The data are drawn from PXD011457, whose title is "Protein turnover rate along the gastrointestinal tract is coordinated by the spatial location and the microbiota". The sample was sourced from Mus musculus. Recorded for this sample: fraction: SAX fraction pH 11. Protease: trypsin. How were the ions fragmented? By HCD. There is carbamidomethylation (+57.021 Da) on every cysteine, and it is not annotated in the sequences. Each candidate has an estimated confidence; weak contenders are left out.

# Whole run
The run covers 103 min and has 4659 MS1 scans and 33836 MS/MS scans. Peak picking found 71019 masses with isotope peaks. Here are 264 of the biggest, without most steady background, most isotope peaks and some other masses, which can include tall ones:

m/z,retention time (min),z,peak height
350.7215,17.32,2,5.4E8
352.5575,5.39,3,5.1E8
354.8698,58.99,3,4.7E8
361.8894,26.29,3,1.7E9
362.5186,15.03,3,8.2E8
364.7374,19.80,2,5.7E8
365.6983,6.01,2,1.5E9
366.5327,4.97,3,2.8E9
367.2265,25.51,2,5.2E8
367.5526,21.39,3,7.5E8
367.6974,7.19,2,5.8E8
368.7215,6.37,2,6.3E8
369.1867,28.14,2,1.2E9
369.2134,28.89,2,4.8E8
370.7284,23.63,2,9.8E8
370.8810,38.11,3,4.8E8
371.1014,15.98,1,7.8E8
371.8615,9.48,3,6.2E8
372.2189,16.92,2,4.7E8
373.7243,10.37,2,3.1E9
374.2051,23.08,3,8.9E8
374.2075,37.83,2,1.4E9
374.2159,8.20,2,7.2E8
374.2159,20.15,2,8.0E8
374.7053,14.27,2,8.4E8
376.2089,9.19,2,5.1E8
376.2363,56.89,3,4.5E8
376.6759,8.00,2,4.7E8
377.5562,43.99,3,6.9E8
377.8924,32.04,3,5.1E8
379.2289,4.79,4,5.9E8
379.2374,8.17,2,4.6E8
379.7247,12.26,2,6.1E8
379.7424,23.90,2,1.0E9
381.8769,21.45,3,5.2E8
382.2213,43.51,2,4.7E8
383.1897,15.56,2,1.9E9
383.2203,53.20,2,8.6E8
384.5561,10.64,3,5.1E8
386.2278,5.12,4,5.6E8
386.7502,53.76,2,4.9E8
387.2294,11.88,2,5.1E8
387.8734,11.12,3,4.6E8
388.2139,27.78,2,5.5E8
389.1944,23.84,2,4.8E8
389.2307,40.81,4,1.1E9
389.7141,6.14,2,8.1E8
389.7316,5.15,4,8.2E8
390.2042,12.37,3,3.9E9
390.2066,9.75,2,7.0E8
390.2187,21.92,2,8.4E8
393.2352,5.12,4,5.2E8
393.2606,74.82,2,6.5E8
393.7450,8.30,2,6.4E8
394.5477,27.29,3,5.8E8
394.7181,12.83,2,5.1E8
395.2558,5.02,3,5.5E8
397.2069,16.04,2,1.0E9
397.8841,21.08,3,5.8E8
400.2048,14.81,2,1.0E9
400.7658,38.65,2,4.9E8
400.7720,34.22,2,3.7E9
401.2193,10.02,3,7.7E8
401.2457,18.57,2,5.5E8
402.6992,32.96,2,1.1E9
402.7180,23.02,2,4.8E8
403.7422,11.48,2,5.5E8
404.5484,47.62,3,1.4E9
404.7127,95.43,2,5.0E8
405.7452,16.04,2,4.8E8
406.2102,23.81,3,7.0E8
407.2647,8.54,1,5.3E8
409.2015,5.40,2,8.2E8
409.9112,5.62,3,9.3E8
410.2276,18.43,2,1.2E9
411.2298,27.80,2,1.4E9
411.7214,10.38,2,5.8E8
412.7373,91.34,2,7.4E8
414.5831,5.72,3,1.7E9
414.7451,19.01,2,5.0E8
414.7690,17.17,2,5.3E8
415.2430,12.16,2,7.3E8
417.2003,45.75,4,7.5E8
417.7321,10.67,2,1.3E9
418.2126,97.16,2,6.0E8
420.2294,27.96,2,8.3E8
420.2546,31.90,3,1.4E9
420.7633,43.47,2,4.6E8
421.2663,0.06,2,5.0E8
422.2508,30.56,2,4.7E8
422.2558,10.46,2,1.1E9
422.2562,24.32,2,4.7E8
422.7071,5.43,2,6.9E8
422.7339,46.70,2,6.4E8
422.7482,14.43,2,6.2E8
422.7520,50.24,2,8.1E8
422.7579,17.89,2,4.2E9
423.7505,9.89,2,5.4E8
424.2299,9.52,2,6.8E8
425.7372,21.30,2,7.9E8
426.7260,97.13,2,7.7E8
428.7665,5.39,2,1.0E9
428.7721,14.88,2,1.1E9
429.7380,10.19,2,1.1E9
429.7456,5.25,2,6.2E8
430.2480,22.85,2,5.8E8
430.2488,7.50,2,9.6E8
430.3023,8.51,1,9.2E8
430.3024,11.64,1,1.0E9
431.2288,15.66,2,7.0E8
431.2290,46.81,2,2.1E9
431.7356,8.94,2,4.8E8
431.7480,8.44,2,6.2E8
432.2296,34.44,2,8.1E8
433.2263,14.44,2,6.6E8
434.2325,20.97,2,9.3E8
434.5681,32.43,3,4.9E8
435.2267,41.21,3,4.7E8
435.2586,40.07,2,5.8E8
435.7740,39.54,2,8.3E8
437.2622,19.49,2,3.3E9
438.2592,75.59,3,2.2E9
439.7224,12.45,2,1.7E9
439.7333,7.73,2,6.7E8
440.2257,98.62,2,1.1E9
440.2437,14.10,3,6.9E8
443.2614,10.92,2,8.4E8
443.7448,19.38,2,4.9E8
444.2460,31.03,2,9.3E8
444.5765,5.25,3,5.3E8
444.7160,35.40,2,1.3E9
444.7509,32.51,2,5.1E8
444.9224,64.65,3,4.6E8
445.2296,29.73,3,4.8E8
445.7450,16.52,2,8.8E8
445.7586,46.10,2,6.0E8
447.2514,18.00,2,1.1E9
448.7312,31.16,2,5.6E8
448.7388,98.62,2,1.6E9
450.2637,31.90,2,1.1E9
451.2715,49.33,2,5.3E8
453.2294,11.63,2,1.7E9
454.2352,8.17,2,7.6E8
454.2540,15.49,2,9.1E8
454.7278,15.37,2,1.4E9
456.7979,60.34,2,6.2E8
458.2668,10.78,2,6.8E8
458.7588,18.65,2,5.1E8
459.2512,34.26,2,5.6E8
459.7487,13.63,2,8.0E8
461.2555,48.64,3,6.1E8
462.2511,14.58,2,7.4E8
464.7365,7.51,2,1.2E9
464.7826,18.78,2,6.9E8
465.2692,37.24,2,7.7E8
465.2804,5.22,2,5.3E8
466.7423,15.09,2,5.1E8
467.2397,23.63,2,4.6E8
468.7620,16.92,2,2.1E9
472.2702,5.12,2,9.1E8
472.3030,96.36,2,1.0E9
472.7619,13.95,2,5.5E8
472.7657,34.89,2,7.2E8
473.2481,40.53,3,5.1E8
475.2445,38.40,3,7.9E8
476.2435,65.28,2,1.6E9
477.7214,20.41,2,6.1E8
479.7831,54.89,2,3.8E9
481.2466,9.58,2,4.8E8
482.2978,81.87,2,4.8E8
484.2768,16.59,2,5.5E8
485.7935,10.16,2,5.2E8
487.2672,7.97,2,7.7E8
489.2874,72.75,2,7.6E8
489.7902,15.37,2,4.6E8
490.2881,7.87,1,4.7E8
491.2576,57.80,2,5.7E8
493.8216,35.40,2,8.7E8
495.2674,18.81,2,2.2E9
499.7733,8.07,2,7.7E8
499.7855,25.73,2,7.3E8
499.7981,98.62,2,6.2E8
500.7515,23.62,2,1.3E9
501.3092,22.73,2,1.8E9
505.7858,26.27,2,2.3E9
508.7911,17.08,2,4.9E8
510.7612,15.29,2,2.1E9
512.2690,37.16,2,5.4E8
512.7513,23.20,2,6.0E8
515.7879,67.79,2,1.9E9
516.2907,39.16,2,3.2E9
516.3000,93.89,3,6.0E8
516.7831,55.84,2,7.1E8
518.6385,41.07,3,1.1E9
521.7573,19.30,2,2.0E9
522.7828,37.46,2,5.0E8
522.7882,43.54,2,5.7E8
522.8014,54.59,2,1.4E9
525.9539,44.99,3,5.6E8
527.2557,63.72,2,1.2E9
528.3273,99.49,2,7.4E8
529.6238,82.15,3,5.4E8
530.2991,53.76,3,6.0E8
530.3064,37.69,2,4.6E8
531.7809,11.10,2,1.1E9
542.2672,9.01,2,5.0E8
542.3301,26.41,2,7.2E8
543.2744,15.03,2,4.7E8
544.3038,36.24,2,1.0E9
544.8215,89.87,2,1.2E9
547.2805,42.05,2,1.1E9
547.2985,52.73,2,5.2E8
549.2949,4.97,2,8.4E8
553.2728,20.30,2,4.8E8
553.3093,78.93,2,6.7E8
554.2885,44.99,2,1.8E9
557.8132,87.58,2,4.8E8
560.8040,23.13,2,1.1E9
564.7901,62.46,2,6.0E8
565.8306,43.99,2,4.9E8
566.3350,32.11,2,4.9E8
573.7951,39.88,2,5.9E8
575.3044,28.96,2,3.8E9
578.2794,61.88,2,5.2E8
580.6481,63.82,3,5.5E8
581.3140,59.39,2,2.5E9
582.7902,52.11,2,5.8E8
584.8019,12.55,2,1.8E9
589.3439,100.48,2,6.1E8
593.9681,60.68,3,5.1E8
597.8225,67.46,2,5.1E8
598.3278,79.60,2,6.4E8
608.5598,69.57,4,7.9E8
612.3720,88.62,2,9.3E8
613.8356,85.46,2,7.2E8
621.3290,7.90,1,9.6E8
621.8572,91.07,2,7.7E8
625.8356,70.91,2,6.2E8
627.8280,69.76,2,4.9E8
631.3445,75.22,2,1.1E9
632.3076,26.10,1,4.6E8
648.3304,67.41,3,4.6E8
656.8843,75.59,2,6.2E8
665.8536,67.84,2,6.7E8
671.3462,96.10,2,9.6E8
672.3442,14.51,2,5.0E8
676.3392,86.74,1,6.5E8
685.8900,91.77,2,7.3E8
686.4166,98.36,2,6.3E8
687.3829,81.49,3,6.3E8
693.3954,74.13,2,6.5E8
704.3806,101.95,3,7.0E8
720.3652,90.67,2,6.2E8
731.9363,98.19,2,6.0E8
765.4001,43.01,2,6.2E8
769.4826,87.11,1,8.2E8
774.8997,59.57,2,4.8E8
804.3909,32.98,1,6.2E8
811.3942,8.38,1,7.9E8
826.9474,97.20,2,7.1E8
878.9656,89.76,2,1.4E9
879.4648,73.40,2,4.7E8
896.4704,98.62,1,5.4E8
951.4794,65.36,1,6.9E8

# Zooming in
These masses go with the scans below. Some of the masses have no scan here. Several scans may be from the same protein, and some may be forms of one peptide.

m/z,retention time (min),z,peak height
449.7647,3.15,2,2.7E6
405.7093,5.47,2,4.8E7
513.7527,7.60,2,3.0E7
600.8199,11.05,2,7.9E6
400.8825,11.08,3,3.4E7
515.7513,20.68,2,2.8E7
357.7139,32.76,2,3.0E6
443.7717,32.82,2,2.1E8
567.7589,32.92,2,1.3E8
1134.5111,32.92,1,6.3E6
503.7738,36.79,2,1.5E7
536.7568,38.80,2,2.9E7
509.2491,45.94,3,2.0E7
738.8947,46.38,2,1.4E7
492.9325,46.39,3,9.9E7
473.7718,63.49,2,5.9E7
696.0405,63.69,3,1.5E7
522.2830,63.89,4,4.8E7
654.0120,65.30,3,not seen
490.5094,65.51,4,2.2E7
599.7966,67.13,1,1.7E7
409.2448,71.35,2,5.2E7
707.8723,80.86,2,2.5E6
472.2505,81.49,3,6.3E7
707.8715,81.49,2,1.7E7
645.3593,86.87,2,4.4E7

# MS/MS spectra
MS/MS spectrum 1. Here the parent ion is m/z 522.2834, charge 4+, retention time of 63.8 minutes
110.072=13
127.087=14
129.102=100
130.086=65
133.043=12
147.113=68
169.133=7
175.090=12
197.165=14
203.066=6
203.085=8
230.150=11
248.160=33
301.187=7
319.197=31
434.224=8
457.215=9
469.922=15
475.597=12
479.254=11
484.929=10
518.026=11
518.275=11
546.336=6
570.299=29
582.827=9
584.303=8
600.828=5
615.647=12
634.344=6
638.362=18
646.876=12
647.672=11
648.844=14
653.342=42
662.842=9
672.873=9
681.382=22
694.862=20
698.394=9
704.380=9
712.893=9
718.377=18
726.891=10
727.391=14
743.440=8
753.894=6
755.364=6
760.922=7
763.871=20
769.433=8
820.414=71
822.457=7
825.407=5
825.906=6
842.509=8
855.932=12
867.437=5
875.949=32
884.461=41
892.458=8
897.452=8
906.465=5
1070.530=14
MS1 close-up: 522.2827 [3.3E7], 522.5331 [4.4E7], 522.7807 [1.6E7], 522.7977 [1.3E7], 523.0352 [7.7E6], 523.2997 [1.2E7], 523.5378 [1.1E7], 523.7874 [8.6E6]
Candidate peptides:
1. KLQGRDLRPVECLSDATK (prob. 0.99)
Protein: Gasdermin-C2 (Gsdmc2, Q2KHK6) (or a close relative)
What each peak is: 129.102 -> y1-H2O | 130.086 -> y1-NH3 | 133.043 -> immonium C(cam) | 147.113 -> y1 | 203.066 -> internal SD | 230.150 -> y2-H2O | 248.160 -> y2 | 301.187 -> y3-H2O | 319.197 -> y3 | 434.224 -> y4 | 457.215 -> internal QGRD | 484.929 -> b12+++ | 518.026 -> prec-NH3++++ | 518.275 -> prec-NH3++++ isotope | 615.647 -> y16+++ | 634.344 -> y6 | 638.362 -> b11-NH3++ | 646.876 -> b11++ | 653.342 -> y17+++ | 694.862 -> y12++ | 698.394 -> b6 | 718.377 -> b12-NH3++ | 726.891 -> b12++ | 727.391 -> b12++ isotope | 875.949 -> b15-NH3++ | 884.461 -> b15++

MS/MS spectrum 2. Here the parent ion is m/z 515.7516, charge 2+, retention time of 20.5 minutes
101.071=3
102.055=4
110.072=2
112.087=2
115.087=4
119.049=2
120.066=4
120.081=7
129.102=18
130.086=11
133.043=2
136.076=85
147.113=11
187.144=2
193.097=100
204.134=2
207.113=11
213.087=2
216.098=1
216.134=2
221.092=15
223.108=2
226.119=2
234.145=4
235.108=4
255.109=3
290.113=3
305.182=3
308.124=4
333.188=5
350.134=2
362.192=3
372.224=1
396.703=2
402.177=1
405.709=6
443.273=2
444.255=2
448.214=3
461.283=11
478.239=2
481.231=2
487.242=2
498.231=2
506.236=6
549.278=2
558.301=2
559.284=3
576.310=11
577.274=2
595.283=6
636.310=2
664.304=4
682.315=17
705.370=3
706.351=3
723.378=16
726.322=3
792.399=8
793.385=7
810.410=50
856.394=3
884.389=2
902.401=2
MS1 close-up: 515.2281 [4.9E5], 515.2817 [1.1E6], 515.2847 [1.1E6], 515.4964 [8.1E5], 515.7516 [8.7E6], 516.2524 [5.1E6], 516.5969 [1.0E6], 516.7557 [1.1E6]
Candidate peptides:
1. GYSFDRASK (prob. 0.99)
Protein: Gasdermin-C2 (Gsdmc2, Q2KHK6) (or a close relative)
What each peak is: 112.087 -> immonium R-NH3 | 120.081 -> immonium F | 129.102 -> y1-H2O | 130.086 -> y1-NH3 | 136.076 -> immonium Y | 147.113 -> y1 | 193.097 -> a2 | 207.113 -> internal SF-CO | 216.134 -> y2-H2O | 221.092 -> b2 | 234.145 -> y2 | 235.108 -> internal SF | 290.113 -> b3-H2O | 305.182 -> y3 | 308.124 -> b3 | 350.134 -> internal SFD | 362.192 -> y6++ | 396.703 -> y7-H2O++ | 405.709 -> y7++ | 443.273 -> y4-H2O | 444.255 -> y4-NH3 | 461.283 -> y4 | 478.239 -> y8-H2O++ | 487.242 -> y8++ | 506.236 -> internal SFDR | 558.301 -> y5-H2O | 559.284 -> y5-NH3 | 576.310 -> y5 | 705.370 -> y6-H2O | 706.351 -> y6-NH3 | 723.378 -> y6 | 726.322 -> b6 | 792.399 -> y7-H2O | 793.385 -> y7-NH3 | 810.410 -> y7 | 856.394 -> a8 | 884.389 -> b8

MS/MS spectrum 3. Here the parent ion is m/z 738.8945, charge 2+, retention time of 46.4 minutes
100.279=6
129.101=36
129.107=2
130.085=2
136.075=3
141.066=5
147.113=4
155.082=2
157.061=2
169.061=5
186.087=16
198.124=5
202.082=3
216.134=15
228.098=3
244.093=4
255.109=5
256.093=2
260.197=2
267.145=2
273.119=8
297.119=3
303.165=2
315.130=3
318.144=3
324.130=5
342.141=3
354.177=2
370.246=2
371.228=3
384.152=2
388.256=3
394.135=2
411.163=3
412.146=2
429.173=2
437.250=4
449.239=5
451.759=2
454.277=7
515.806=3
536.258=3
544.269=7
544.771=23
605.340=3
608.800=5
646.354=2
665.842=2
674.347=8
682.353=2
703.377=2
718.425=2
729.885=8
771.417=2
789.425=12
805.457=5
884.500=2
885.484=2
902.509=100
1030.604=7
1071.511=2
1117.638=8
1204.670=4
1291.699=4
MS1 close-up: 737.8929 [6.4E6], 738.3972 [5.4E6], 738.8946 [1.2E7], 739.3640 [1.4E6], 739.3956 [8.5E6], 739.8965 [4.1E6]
Candidate peptides:
1. ANSSSKPSLRPGYI (prob. 0.99)
Protein: Gasdermin-C2 (Gsdmc2, Q2KHK6)
What each peak is: 136.075 -> immonium Y | 155.082 -> internal PG | 169.061 -> b2-NH3 | 186.087 -> b2 | 198.124 -> internal SK-H2O | 202.082 -> internal NS | 216.134 -> internal SK | 255.109 -> b3-H2O | 256.093 -> b3-NH3 | 273.119 -> b3 | 303.165 -> internal SSK | 318.144 -> internal PGY | 342.141 -> b4-H2O | 429.173 -> b5-H2O | 449.239 -> y4 | 451.759 -> y8++ | 454.277 -> internal PSLR | 515.806 -> y9++ | 605.340 -> y5 | 646.354 -> y12++ | 703.377 -> y13++ | 718.425 -> y6 | 729.885 -> prec-H2O++ | 805.457 -> y7 | 884.500 -> y8-H2O | 885.484 -> y8-NH3 | 902.509 -> y8 | 1030.604 -> y9 | 1117.638 -> y10 | 1204.670 -> y11 | 1291.699 -> y12

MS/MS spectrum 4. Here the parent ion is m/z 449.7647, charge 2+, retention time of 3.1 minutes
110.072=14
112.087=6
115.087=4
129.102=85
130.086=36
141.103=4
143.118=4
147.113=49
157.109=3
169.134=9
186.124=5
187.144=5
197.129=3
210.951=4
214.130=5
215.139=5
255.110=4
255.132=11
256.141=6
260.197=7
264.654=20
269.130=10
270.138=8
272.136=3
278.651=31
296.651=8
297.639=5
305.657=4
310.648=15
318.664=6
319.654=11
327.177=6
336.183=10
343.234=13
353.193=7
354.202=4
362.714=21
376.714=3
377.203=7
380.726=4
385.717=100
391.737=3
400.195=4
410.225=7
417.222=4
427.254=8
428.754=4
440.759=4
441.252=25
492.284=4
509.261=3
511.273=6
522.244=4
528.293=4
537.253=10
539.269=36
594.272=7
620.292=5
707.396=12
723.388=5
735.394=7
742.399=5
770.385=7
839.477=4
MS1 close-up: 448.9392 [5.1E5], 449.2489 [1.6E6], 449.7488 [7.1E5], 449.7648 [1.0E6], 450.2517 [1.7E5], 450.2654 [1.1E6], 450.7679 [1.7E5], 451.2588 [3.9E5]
Candidate peptides: not identified

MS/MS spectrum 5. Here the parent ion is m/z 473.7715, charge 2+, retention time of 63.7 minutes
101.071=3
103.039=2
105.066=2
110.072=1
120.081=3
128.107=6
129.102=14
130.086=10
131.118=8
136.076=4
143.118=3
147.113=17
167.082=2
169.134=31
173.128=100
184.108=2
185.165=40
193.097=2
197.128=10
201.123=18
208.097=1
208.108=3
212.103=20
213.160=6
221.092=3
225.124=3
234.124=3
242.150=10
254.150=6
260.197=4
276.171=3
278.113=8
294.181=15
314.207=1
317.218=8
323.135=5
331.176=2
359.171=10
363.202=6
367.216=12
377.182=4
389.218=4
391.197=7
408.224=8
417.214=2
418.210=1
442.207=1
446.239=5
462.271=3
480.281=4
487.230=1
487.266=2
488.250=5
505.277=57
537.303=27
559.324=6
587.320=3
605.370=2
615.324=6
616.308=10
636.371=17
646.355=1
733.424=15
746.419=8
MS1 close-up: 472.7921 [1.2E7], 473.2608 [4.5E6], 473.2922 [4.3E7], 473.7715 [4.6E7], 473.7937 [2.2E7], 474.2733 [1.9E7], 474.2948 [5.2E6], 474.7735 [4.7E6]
Candidate peptides:
1. SILQPNFK (prob. 0.99)
Protein: Gasdermin-C2 (Gsdmc2, Q2KHK6) (or a close relative)
What each peak is: 101.071 -> immonium Q | 120.081 -> immonium F | 129.102 -> y1-H2O | 130.086 -> y1-NH3 | 147.113 -> y1 | 173.128 -> a2 | 184.108 -> internal PN-CO | 201.123 -> b2 | 212.103 -> internal PN | 242.150 -> internal LQ | 276.171 -> y2-H2O | 294.181 -> y2 | 314.207 -> b3 | 359.171 -> internal PNF | 391.197 -> y3-NH3 | 408.224 -> y3 | 487.230 -> internal QPNF | 487.266 -> y4-H2O | 488.250 -> y4-NH3 | 505.277 -> y4 | 616.308 -> y5-NH3 | 746.419 -> y6

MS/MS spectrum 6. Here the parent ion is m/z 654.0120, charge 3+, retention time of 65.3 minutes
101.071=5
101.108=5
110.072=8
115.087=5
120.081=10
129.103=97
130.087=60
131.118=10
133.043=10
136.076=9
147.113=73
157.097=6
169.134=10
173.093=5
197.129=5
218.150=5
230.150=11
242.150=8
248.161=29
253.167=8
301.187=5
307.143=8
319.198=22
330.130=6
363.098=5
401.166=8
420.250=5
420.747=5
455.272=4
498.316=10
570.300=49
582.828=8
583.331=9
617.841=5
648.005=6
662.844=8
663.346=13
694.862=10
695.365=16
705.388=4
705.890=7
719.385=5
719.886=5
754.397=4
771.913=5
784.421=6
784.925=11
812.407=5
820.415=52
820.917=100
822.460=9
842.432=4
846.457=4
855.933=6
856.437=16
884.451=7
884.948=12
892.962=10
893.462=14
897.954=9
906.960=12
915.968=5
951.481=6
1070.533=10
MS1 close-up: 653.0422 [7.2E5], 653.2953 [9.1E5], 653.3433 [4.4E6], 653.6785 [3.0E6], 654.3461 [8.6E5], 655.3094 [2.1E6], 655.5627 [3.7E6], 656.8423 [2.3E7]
Candidate peptides:
1. LQGRDLRPVECLSDATK at M+2 (prob. 0.99)
Protein: Gasdermin-C2 (Gsdmc2, Q2KHK6) (or a close relative)
What each peak is: 101.071 -> immonium Q | 101.108 -> immonium K | 129.103 -> y1-H2O | 130.087 -> y1-NH3 | 133.043 -> immonium C(cam) | 147.113 -> y1 | 169.134 -> internal PV-CO | 173.093 -> internal AT | 197.129 -> internal PV | 230.150 -> y2-H2O | 242.150 -> b2 | 248.161 -> y2 | 301.187 -> y3-H2O | 319.198 -> y3 | 420.250 -> b7++ | 455.272 -> b4 | 570.300 -> b5 | 582.828 -> b10++ | 583.331 -> b10++ isotope | 662.844 -> b11++ | 663.346 -> b11++ isotope | 694.862 -> y12++ | 695.365 -> y12++ isotope | 719.385 -> b12++ | 719.886 -> b12++ isotope | 820.415 -> b14++ | 820.917 -> b14++ isotope | 822.460 -> b7-NH3 | 855.933 -> b15++ | 856.437 -> b15++ isotope

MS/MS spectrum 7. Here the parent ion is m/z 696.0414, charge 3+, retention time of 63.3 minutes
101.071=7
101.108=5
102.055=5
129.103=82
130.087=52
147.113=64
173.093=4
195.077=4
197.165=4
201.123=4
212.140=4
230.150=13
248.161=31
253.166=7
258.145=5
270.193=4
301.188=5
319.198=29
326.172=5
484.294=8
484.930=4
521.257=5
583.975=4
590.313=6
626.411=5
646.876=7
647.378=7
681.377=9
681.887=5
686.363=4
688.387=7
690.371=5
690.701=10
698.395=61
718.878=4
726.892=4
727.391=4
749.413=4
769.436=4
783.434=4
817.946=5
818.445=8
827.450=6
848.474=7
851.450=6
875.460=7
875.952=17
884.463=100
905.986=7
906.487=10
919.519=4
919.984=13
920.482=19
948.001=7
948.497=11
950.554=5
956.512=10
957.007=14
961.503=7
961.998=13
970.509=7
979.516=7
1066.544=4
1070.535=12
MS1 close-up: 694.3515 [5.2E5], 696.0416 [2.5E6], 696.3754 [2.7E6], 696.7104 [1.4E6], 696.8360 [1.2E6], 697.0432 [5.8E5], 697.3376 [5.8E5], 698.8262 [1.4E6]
Same neutral mass as scan 1, at another charge and at about the same time. Recurring here: scan 1's b6, b11++, b12++, b15++, y1, y2 and y3.
Candidate peptides:
1. KLQGRDLRPVECLSDATK (prob. 0.99)
Protein: Gasdermin-C2 (Gsdmc2, Q2KHK6) (or a close relative)
What each peak is: 101.071 -> immonium Q | 101.108 -> a1 | 102.055 -> immonium E | 129.103 -> y1-H2O | 130.087 -> y1-NH3 | 147.113 -> y1 | 173.093 -> internal AT | 201.123 -> internal LS | 230.150 -> y2-H2O | 248.161 -> y2 | 270.193 -> internal LR | 301.188 -> y3-H2O | 319.198 -> y3 | 326.172 -> internal PVE | 484.294 -> b8++ | 521.257 -> y5 | 646.876 -> b11++ | 647.378 -> b11++ isotope | 690.371 -> prec-NH3+++ | 690.701 -> prec-NH3+++ isotope | 698.395 -> b6 | 726.892 -> b12++ | 727.391 -> b12++ isotope | 783.434 -> b13++ | 817.946 -> b14-H2O++ | 818.445 -> b14-H2O++ isotope | 875.460 -> b15-H2O++ | 875.952 -> b15-NH3++ | 884.463 -> b15++ | 919.984 -> b16++ | 920.482 -> b16++ isotope | 950.554 -> b8-NH3 | 961.503 -> b17-H2O++ | 961.998 -> b17-NH3++ | 970.509 -> b17++ | 979.516 -> y17++

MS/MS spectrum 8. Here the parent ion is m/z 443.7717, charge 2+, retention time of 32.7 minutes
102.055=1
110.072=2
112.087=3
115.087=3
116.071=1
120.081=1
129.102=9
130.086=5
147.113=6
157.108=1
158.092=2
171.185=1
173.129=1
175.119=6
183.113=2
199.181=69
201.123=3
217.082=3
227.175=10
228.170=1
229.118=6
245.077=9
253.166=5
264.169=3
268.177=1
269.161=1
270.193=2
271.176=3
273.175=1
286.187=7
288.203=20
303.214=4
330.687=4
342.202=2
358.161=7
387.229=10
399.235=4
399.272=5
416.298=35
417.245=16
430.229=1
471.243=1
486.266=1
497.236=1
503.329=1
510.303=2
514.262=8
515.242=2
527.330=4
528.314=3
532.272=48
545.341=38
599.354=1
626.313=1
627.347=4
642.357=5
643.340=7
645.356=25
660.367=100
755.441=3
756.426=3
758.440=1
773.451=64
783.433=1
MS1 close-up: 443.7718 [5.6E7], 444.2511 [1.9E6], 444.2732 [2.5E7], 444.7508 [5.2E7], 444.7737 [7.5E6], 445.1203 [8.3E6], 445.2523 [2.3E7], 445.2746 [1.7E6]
Candidate peptides:
1. ILDELRK (prob. 0.99)
Protein: Gasdermin-C2 (Gsdmc2, Q2KHK6) (or a close relative)
What each peak is: 102.055 -> immonium E | 112.087 -> immonium R-NH3 | 129.102 -> y1-H2O | 130.086 -> y1-NH3 | 147.113 -> y1 | 199.181 -> a2 | 201.123 -> internal LD-CO | 217.082 -> internal DE-CO | 227.175 -> b2 | 229.118 -> internal LD | 245.077 -> internal DE | 264.169 -> y4-H2O++ | 270.193 -> internal LR | 273.175 -> y4++ | 286.187 -> y2-NH3 | 303.214 -> y2 | 330.687 -> y5++ | 342.202 -> b3 | 358.161 -> internal LDE | 387.229 -> y6++ | 399.235 -> internal ELR | 399.272 -> y3-NH3 | 416.298 -> y3 | 471.243 -> b4 | 514.262 -> internal DELR | 527.330 -> y4-H2O | 528.314 -> y4-NH3 | 545.341 -> y4 | 642.357 -> y5-H2O | 643.340 -> y5-NH3 | 660.367 -> y5 | 755.441 -> y6-H2O | 756.426 -> y6-NH3 | 773.451 -> y6

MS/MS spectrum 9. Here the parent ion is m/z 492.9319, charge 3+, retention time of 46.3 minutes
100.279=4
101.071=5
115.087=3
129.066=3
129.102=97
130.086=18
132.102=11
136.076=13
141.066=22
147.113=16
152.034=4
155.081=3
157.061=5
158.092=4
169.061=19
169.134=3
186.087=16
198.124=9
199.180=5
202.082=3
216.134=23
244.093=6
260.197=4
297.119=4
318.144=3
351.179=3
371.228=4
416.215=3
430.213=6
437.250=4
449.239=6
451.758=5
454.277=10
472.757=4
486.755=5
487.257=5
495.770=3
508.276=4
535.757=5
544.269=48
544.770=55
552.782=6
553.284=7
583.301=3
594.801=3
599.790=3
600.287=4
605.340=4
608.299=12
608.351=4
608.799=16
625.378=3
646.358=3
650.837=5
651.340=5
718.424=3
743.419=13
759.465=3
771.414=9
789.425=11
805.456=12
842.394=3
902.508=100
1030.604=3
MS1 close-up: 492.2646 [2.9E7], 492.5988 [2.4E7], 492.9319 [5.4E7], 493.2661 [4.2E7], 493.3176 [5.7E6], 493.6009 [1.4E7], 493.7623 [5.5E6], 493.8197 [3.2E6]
Same neutral mass as scan 3, at another charge and at about the same time. Recurring here: that scan's y4, y5, y6, y7, y8, y8++, y9 and y12++.
Candidate peptides:
1. ANSSSKPSLRPGYI (prob. 0.99)
Protein: Gasdermin-C2 (Gsdmc2, Q2KHK6)
What each peak is: 132.102 -> y1 | 136.076 -> immonium Y | 158.092 -> a2 | 169.061 -> b2-NH3 | 186.087 -> b2 | 318.144 -> internal PGY | 449.239 -> y4 | 451.758 -> y8++ | 454.277 -> internal PSLR | 487.257 -> prec-NH3+++ | 583.301 -> b12-NH3++ | 605.340 -> y5 | 608.351 -> internal PSLRPG | 646.358 -> y12++ | 718.424 -> y6 | 805.456 -> y7 | 902.508 -> y8 | 1030.604 -> y9

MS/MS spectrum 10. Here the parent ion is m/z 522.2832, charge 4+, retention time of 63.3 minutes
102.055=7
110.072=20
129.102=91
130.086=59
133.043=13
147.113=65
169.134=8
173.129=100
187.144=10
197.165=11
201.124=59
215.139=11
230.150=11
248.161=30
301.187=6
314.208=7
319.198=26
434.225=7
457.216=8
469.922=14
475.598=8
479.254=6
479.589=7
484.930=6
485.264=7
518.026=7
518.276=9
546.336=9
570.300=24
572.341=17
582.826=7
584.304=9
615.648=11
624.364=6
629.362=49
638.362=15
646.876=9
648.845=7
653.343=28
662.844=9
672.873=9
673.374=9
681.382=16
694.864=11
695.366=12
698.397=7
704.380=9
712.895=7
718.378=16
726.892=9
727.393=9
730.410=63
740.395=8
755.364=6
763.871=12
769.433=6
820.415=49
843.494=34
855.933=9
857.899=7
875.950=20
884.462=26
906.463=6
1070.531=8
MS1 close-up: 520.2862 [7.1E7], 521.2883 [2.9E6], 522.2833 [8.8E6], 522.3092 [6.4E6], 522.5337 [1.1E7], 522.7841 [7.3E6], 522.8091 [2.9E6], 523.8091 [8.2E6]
The same precursor as scan 1. Shared peaks include scan 1's b15++, y1, y2, y3, y4, y12++, y16+++ and y17+++.
Candidate peptides:
1. KLQGRDLRPVECLSDATK (prob. 0.99)
Protein: Gasdermin-C2 (Gsdmc2, Q2KHK6) (or a close relative)
What each peak is: 102.055 -> immonium E | 129.102 -> y1-H2O | 130.086 -> y1-NH3 | 133.043 -> immonium C(cam) | 147.113 -> y1 | 230.150 -> y2-H2O | 248.161 -> y2 | 301.187 -> y3-H2O | 319.198 -> y3 | 434.225 -> y4 | 457.216 -> internal QGRD | 484.930 -> b12+++ | 485.264 -> b12+++ isotope | 518.026 -> prec-NH3++++ | 518.276 -> prec-NH3++++ isotope | 615.648 -> y16+++ | 638.362 -> b11-NH3++ | 646.876 -> b11++ | 653.343 -> y17+++ | 694.864 -> y12++ | 695.366 -> y12++ isotope | 698.397 -> b6 | 718.378 -> b12-NH3++ | 726.892 -> b12++ | 727.393 -> b12++ isotope | 875.950 -> b15-NH3++ | 884.462 -> b15++

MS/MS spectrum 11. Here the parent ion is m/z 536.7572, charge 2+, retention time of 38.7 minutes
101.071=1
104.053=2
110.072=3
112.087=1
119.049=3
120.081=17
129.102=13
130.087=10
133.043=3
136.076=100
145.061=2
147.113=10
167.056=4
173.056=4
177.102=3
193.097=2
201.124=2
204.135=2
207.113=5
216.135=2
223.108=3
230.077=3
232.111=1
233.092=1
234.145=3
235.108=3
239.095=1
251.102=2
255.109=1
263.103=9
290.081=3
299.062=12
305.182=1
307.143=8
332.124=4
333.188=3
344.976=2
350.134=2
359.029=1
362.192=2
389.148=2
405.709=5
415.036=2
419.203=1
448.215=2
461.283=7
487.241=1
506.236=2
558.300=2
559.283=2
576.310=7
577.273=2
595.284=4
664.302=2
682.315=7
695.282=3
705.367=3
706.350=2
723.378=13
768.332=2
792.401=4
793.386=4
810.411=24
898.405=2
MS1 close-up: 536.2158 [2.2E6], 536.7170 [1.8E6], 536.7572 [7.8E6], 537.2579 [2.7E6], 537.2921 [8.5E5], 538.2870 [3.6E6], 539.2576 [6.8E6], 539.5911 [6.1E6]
Compared with scan 2, the neutral mass is about 42.01 Da heavier. Shared peaks include scan 2's y3, y4, y5, y6, y6++, y7, y7++ and y8++. Moved by the same mass: scan 2's b2 to 263.103, b3 to 350.134, b6 to 768.332.
Candidate peptides:
1. (ac)-GYSFDRASK (prob. 0.99)
Protein: Gasdermin-C2 (Gsdmc2, Q2KHK6) (or a close relative)
What each peak is: 112.087 -> immonium R-NH3 | 120.081 -> immonium F | 129.102 -> y1-H2O | 130.087 -> y1-NH3 | 136.076 -> immonium Y | 147.113 -> y1 | 216.135 -> y2-H2O | 223.108 -> internal YS-CO | 233.092 -> internal YS-H2O | 234.145 -> y2 | 235.108 -> a2 | 251.102 -> internal YS | 263.103 -> b2 | 305.182 -> y3 | 332.124 -> b3-H2O | 350.134 -> b3 | 362.192 -> y6++ | 405.709 -> y7++ | 419.203 -> internal FDR | 461.283 -> y4 | 487.241 -> y8++ | 506.236 -> internal SFDR | 558.300 -> y5-H2O | 559.283 -> y5-NH3 | 576.310 -> y5 | 705.367 -> y6-H2O | 706.350 -> y6-NH3 | 723.378 -> y6 | 768.332 -> b6 | 792.401 -> y7-H2O | 793.386 -> y7-NH3 | 810.411 -> y7

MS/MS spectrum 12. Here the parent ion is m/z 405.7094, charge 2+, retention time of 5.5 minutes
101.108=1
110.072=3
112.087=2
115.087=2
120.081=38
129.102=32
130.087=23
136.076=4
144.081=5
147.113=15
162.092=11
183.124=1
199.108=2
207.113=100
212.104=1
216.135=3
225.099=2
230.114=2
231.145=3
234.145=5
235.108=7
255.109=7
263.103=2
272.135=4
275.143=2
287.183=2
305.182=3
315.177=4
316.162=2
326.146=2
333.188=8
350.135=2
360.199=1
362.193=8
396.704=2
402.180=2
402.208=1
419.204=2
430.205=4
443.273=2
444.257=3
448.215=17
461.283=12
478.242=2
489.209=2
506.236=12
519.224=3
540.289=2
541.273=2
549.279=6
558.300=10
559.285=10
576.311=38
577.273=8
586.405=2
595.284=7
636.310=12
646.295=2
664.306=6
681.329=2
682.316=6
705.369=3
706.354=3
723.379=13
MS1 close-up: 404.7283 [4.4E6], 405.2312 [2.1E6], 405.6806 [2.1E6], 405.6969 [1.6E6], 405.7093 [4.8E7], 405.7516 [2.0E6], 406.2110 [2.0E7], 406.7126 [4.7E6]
Compared with scan 2, the neutral mass is about 220.08 Da lighter. The peaks in common include that scan's y1, y2, y3, y4, y5, y6 and y6++. Shifted by that mass: that scan's b6 to 506.236 (b4 here), b8 to 664.306 (b6 here).
Candidate peptides:
1. SFDRASK (prob. 0.99)
Protein: Gasdermin-C2 (Gsdmc2, Q2KHK6) (or a close relative)
What each peak is: 101.108 -> immonium K | 112.087 -> immonium R-NH3 | 120.081 -> immonium F | 129.102 -> y1-H2O | 130.087 -> y1-NH3 | 147.113 -> y1 | 207.113 -> a2 | 216.135 -> y2-H2O | 231.145 -> y4++ | 234.145 -> y2 | 235.108 -> b2 | 263.103 -> internal FD | 272.135 -> internal DR | 305.182 -> y3 | 315.177 -> internal RAS | 350.135 -> b3 | 362.193 -> y6++ | 396.704 -> prec-H2O++ | 419.204 -> internal FDR | 430.205 -> internal DRAS | 443.273 -> y4-H2O | 444.257 -> y4-NH3 | 461.283 -> y4 | 478.242 -> a4 | 489.209 -> b4-NH3 | 506.236 -> b4 | 549.279 -> a5 | 558.300 -> y5-H2O | 559.285 -> y5-NH3 | 576.311 -> y5 | 577.273 -> b5 | 636.310 -> a6 | 646.295 -> b6-H2O | 664.306 -> b6 | 705.369 -> y6-H2O | 706.354 -> y6-NH3 | 723.379 -> y6

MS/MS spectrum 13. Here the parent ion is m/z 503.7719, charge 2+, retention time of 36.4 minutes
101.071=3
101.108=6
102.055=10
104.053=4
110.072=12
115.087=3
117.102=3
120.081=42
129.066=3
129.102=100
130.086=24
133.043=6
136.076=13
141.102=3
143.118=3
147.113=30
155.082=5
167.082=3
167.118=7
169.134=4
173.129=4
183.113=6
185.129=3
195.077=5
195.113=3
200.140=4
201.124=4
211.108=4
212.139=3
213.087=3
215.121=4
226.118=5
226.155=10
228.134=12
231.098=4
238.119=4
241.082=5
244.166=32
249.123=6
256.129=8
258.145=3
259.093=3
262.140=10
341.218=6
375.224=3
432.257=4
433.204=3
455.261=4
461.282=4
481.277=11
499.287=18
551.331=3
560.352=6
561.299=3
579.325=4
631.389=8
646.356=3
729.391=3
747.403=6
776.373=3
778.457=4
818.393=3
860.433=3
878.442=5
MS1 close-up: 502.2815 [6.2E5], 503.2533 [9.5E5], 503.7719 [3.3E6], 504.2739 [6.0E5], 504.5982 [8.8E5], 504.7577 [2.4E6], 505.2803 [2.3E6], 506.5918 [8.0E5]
Candidate peptides:
1. KMTFPGTPK (prob. 0.99)
Protein: Gasdermin-C2 (Gsdmc2, Q2KHK6) (or a close relative)
What each peak is: 101.108 -> a1 | 104.053 -> immonium M | 120.081 -> immonium F | 129.102 -> y1-H2O | 130.086 -> y1-NH3 | 147.113 -> y1 | 226.155 -> y2-H2O | 238.119 -> internal PGT-H2O | 244.166 -> y2 | 256.129 -> internal PGT | 481.277 -> y5-H2O | 499.287 -> y5 | 646.356 -> y6 | 729.391 -> y7-H2O | 747.403 -> y7 | 860.433 -> b8 | 878.442 -> y8
Further peaks fit a co-eluting peptide: LNFAVASRK/2 at m/z 503.30, with 228.134 -> b2 | 461.282 -> y4 | 560.352 -> y5 | 631.389 -> y6 | 778.457 -> y7

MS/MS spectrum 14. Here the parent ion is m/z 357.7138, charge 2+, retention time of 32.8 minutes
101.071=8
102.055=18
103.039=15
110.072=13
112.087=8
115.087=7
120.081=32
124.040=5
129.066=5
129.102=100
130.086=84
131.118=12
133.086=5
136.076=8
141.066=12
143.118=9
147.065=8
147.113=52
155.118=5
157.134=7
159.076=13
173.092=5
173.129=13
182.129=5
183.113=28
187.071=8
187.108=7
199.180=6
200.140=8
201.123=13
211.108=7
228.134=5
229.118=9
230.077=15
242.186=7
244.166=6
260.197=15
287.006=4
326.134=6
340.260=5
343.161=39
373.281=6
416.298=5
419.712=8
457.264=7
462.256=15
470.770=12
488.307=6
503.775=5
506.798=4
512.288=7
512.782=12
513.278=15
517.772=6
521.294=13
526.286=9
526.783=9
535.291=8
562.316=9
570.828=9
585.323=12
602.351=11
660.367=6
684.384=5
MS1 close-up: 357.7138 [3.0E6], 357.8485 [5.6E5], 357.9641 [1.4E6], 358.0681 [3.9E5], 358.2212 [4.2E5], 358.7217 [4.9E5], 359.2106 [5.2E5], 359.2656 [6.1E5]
Candidate peptides: unidentified

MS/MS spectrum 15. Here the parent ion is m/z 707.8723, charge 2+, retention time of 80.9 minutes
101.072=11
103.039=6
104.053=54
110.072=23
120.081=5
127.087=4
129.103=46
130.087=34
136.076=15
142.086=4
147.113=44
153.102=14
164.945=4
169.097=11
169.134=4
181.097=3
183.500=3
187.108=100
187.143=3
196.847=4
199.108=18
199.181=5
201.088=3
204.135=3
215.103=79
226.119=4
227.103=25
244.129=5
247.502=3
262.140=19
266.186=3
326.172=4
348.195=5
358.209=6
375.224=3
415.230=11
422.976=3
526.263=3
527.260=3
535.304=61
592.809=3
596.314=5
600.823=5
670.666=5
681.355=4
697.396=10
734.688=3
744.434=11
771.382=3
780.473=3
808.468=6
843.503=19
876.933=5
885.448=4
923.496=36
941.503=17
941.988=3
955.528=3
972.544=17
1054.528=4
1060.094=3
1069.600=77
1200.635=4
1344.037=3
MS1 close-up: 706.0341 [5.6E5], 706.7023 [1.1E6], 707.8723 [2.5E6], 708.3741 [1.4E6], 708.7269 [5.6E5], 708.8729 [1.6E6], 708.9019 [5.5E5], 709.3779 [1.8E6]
Candidate peptides:
1. DVMPEVNRVLDK (prob. 0.99)
Protein: Glucose-6-phosphate isomerase (Gpi, P06745)
What each peak is: 104.053 -> immonium M | 129.103 -> y1-H2O | 130.087 -> y1-NH3 | 147.113 -> y1 | 187.108 -> a2 | 199.108 -> internal PE-CO | 215.103 -> b2 | 227.103 -> internal PE | 244.129 -> y2-H2O | 262.140 -> y2 | 326.172 -> internal PEV | 375.224 -> y3 | 535.304 -> y9++ | 596.314 -> internal PEVNR | 600.823 -> y10++ | 744.434 -> y6 | 843.503 -> y7 | 955.528 -> y8-NH3 | 972.544 -> y8 | 1069.600 -> y9 | 1200.635 -> y10

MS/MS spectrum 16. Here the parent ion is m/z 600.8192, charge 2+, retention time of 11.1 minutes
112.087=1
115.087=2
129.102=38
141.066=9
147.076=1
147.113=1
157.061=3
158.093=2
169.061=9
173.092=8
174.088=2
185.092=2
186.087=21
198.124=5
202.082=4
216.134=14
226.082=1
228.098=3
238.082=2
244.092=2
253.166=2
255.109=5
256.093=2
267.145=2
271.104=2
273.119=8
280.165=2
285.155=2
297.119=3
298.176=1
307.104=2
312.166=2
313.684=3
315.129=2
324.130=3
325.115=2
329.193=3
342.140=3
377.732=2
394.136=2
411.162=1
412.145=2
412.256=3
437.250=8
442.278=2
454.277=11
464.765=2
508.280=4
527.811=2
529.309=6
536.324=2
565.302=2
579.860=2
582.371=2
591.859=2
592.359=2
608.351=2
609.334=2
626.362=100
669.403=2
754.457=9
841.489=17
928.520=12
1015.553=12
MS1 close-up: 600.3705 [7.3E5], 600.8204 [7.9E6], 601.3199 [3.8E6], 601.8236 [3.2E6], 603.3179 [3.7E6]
Against scan 9, this peptide measures about 276.15 Da lighter. The peaks in common include that scan's b2. Moved by the same mass: scan 9's y4 to 173.092 (y2 here), y5 to 329.193 (y3 here), y6 to 442.278 (y4 here), y7 to 529.309 (y5 here), y8 to 626.362 (y6 here).
Candidate peptides:
1. ANSSSKPSLRPG (prob. 0.99)
Protein: Gasdermin-C2 (Gsdmc2, Q2KHK6)
What each peak is: 112.087 -> immonium R-NH3 | 158.093 -> a2 | 169.061 -> b2-NH3 | 173.092 -> y2 | 174.088 -> internal NS-CO | 185.092 -> internal PS | 186.087 -> b2 | 198.124 -> internal SK-H2O | 202.082 -> internal NS | 216.134 -> internal SK | 255.109 -> b3-H2O | 256.093 -> b3-NH3 | 273.119 -> b3 | 280.165 -> internal PSL-H2O | 298.176 -> internal PSL | 312.166 -> y3-NH3 | 313.684 -> y6++ | 329.193 -> y3 | 342.140 -> b4-H2O | 377.732 -> y7++ | 442.278 -> y4 | 454.277 -> internal PSLR | 464.765 -> y9++ | 508.280 -> y10++ | 529.309 -> y5 | 565.302 -> y11++ | 608.351 -> y6-H2O | 609.334 -> y6-NH3 | 626.362 -> y6 | 754.457 -> y7 | 841.489 -> y8 | 928.520 -> y9 | 1015.553 -> y10

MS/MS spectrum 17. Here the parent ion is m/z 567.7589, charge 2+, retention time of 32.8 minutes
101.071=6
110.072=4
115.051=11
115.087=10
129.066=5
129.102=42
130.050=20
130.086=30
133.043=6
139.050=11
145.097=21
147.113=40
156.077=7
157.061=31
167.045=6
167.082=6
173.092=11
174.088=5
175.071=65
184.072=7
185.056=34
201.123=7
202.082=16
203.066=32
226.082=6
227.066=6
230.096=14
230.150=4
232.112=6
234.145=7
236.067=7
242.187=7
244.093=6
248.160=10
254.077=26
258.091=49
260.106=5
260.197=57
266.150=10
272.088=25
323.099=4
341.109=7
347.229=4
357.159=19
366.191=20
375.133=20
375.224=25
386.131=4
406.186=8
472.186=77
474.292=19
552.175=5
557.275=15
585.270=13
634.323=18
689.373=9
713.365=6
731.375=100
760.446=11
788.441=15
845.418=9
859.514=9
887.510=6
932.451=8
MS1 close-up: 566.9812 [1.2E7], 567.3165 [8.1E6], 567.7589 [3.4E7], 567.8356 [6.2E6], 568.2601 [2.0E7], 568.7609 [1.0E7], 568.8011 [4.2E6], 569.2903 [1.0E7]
Candidate peptides:
1. DSSNPCVDLK (prob. 0.99)
Protein: Gasdermin-C2 (Gsdmc2, Q2KHK6) (or a close relative)
What each peak is: 129.102 -> y1-H2O | 130.086 -> y1-NH3 | 133.043 -> immonium C(cam) | 147.113 -> y1 | 174.088 -> internal SN-CO | 175.071 -> a2 | 184.072 -> internal SN-H2O | 185.056 -> b2-H2O | 202.082 -> internal SN | 203.066 -> b2 | 230.096 -> internal PC-CO | 232.112 -> internal CV-CO | 242.187 -> y2-H2O | 258.091 -> internal PC | 260.106 -> internal CV | 260.197 -> y2 | 272.088 -> b3-H2O | 357.159 -> internal PCV | 366.191 -> y6++ | 375.133 -> internal CVD | 375.224 -> y3 | 386.131 -> b4-H2O | 472.186 -> internal PCVD | 474.292 -> y4 | 585.270 -> internal PCVDL | 634.323 -> y5 | 713.365 -> y6-H2O | 731.375 -> y6 | 845.418 -> y7 | 932.451 -> y8

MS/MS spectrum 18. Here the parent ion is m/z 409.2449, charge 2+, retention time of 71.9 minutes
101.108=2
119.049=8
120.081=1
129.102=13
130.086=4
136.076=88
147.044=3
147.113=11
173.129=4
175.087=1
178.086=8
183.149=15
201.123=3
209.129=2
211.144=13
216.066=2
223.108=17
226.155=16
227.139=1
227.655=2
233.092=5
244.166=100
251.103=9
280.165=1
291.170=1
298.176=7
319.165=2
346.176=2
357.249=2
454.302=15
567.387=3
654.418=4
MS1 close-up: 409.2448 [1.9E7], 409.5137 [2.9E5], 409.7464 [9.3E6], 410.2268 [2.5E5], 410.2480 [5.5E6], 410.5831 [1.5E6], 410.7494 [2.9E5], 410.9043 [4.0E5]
Candidate peptides:
1. YSIPIPK (prob. 0.99)
Protein: Gasdermin-C2 (Gsdmc2, Q2KHK6) (or a close relative)
What each peak is: 101.108 -> immonium K | 129.102 -> y1-H2O | 130.086 -> y1-NH3 | 136.076 -> immonium Y | 147.113 -> y1 | 173.129 -> internal SI-CO | 183.149 -> internal IP-CO | 201.123 -> internal SI | 211.144 -> internal IP | 223.108 -> a2 | 226.155 -> y2-H2O | 227.139 -> y2-NH3 | 227.655 -> y4++ | 233.092 -> b2-H2O | 244.166 -> y2 | 251.103 -> b2 | 280.165 -> internal SIP-H2O | 298.176 -> internal SIP | 346.176 -> b3-H2O | 357.249 -> y3 | 454.302 -> y4 | 567.387 -> y5 | 654.418 -> y6

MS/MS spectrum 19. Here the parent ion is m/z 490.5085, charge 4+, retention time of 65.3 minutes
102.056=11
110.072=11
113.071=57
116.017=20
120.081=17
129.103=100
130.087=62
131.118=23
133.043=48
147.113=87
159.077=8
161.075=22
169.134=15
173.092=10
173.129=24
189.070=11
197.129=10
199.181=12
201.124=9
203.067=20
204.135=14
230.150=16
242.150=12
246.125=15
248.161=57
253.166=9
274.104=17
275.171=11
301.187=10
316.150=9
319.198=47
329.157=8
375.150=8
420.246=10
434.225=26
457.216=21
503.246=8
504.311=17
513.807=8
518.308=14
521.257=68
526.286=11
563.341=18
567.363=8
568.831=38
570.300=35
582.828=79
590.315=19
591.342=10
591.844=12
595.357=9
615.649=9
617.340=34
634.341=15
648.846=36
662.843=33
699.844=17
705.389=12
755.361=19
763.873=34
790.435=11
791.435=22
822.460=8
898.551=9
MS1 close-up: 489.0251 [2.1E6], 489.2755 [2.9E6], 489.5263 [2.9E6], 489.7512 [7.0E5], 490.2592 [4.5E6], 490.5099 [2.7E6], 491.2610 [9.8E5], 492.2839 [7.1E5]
Candidate peptides:
1. LQGRDLRPVECLSDATK at M+1 (prob. 0.99)
Protein: Gasdermin-C2 (Gsdmc2, Q2KHK6) (or a close relative)
What each peak is: 102.056 -> immonium E | 129.103 -> y1-H2O | 130.087 -> y1-NH3 | 133.043 -> immonium C(cam) | 147.113 -> y1 | 169.134 -> internal PV-CO | 173.092 -> internal AT | 173.129 -> internal LS-CO | 197.129 -> internal PV | 201.124 -> internal LS | 203.067 -> internal SD | 230.150 -> y2-H2O | 242.150 -> b2 | 248.161 -> y2 | 274.104 -> internal SDA | 301.187 -> y3-H2O | 316.150 -> internal LSD | 319.198 -> y3 | 329.157 -> internal GRD | 375.150 -> internal SDAT | 420.246 -> b7++ | 434.225 -> y4 | 457.216 -> internal QGRD | 503.246 -> y5-H2O | 518.308 -> b9++ | 521.257 -> y5 | 570.300 -> b5 | 582.828 -> b10++ | 615.649 -> y16+++ | 634.341 -> y6 | 662.843 -> b11++ | 822.460 -> b7-NH3

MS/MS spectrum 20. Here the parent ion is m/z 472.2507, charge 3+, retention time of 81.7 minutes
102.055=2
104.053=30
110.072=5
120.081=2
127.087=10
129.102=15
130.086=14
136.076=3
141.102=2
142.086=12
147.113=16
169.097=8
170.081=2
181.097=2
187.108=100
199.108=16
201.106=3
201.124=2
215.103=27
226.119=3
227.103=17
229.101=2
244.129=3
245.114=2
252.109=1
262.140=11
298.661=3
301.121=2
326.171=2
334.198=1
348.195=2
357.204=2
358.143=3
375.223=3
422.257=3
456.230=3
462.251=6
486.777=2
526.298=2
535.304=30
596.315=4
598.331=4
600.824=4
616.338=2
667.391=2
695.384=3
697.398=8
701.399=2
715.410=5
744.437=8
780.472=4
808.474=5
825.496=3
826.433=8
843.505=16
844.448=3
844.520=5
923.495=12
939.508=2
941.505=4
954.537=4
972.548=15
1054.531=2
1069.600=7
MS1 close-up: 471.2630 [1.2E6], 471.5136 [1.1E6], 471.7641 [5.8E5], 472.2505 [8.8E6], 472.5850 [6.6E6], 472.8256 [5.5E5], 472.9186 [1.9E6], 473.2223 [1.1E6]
Same neutral mass as scan 15, in a different charge state. Shared peaks include scan 15's y2, y3, y6, y7, y8, y9, y9++ and y10++.
Candidate peptides:
1. DVMPEVNRVLDK (prob. 0.99)
Protein: Glucose-6-phosphate isomerase (Gpi, P06745)
What each peak is: 102.055 -> immonium E | 104.053 -> immonium M | 129.102 -> y1-H2O | 130.086 -> y1-NH3 | 147.113 -> y1 | 187.108 -> a2 | 199.108 -> internal PE-CO | 201.106 -> internal MP-CO | 215.103 -> b2 | 227.103 -> internal PE | 229.101 -> internal MP | 244.129 -> y2-H2O | 245.114 -> y2-NH3 | 262.140 -> y2 | 326.171 -> internal PEV | 357.204 -> y9+++ | 358.143 -> internal MPE | 375.223 -> y3 | 422.257 -> y7++ | 486.777 -> y8++ | 526.298 -> y9-H2O++ | 535.304 -> y9++ | 596.315 -> internal PEVNR | 600.824 -> y10++ | 695.384 -> internal PEVNRV | 744.437 -> y6 | 825.496 -> y7-H2O | 843.505 -> y7 | 954.537 -> y8-H2O | 972.548 -> y8 | 1069.600 -> y9

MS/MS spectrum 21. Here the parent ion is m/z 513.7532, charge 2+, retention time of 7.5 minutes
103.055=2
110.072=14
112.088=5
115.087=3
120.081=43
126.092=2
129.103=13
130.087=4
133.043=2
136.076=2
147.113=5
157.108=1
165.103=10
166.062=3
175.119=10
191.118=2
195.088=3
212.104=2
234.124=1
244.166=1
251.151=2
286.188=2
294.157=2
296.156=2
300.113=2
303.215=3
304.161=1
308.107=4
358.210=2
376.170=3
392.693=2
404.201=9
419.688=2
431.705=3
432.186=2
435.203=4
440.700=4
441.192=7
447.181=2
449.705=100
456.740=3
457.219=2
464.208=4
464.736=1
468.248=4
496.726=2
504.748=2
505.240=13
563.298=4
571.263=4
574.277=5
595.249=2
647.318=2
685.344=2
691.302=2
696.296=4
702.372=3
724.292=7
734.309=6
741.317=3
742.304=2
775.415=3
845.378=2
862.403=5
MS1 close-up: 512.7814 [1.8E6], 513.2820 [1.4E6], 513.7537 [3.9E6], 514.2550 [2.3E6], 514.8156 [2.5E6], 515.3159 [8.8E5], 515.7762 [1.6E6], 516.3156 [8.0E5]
Candidate peptides:
1. FCRMERK (prob. 0.99)
Protein: Gasdermin-C2 (Gsdmc2, Q2KHK6) (or a close relative)
What each peak is: 112.088 -> immonium R-NH3 | 120.081 -> immonium F | 129.103 -> y1-H2O | 130.087 -> y1-NH3 | 133.043 -> immonium C(cam) | 147.113 -> y1 | 286.188 -> y2-NH3 | 303.215 -> y2 | 308.107 -> b2 | 431.705 -> y6-NH3++ | 432.186 -> b6-NH3++ | 440.700 -> b6++ | 447.181 -> b3-NH3 | 464.208 -> b3 | 504.748 -> prec-H2O++ | 505.240 -> prec-NH3++ | 563.298 -> y4 | 595.249 -> b4 | 696.296 -> a5 | 702.372 -> y5-NH3 | 724.292 -> b5 | 862.403 -> y6-NH3

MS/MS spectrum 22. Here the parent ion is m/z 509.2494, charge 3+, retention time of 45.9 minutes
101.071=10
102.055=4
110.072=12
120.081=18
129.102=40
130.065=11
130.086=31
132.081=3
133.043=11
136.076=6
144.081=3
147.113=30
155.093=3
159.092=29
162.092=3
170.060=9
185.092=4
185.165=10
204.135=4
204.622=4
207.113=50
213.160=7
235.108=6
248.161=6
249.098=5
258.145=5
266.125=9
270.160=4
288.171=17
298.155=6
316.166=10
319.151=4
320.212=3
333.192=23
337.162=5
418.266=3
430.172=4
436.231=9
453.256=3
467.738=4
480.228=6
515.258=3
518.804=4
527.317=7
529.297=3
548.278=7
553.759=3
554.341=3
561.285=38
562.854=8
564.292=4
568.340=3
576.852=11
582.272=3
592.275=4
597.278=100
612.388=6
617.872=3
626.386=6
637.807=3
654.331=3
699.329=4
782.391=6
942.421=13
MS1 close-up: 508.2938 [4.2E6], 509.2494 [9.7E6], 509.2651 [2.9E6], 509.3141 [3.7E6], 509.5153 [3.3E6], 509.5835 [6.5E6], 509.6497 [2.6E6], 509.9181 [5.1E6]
Candidate peptides:
1. SFCQRVRSGDWK (prob. 0.90)
Protein: Glucose-6-phosphate isomerase (Gpi, P06745)
What each peak is: 101.071 -> immonium Q | 120.081 -> immonium F | 129.102 -> y1-H2O | 130.086 -> y1-NH3 | 133.043 -> immonium C(cam) | 147.113 -> y1 | 159.092 -> immonium W | 207.113 -> a2 | 235.108 -> b2 | 316.166 -> y2-NH3 | 333.192 -> y2 | 467.738 -> b7++ | 592.275 -> y5 | 597.278 -> b10++ | 637.807 -> y10-NH3++

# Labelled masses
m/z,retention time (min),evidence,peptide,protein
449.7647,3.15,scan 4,not assigned,-
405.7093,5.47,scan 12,SFDRASK,Gsdmc2 (or a close relative)
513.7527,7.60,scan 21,FCRMERK,Gsdmc2 (or a close relative)
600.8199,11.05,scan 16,ANSSSKPSLRPG,Gsdmc2
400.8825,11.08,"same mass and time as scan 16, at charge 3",ANSSSKPSLRPG,Gsdmc2
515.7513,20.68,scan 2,GYSFDRASK,Gsdmc2 (or a close relative)
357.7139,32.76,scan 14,not assigned,-
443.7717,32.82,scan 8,ILDELRK,Gsdmc2 (or a close relative)
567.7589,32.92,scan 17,DSSNPCVDLK,Gsdmc2 (or a close relative)
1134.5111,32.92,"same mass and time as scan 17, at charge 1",DSSNPCVDLK,Gsdmc2 (or a close relative)
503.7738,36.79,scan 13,KMTFPGTPK,Gsdmc2 (or a close relative)
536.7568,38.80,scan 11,(ac)-GYSFDRASK,Gsdmc2 (or a close relative)
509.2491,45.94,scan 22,SFCQRVRSGDWK,Gpi
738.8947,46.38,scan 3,ANSSSKPSLRPGYI,Gsdmc2
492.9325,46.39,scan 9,ANSSSKPSLRPGYI,Gsdmc2
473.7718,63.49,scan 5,SILQPNFK,Gsdmc2 (or a close relative)
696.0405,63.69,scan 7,KLQGRDLRPVECLSDATK,Gsdmc2 (or a close relative)
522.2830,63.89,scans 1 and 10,KLQGRDLRPVECLSDATK,Gsdmc2 (or a close relative)
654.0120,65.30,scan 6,LQGRDLRPVECLSDATK at M+2,Gsdmc2 (or a close relative)
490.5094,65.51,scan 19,LQGRDLRPVECLSDATK at M+1,Gsdmc2 (or a close relative)
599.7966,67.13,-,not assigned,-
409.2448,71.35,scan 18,YSIPIPK,Gsdmc2 (or a close relative)
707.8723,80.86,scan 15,DVMPEVNRVLDK,Gpi
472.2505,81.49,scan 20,DVMPEVNRVLDK,Gpi
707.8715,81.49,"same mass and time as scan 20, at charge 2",DVMPEVNRVLDK,Gpi
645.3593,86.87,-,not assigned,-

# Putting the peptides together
- Scans 1, 2, 3, 5, 6, 7, 8, 9, 10, 11, 12, 13, 16, 17, 18, 19 and 21: 12 peptides of Gasdermin-C2 (Gsdmc2, Q2KHK6). These scans cover residues 2-10, 15-32, 141-147, 194-200, 228-236, 336-352, 391-398 and 467-480 of its 480 residues. 10 of the peptides could also come from a close relative.
- Scans 15, 20 and 22: 2 peptides of Glucose-6-phosphate isomerase (Gpi, P06745). These scans cover residues 117-128 and 131-142 of its 558 residues.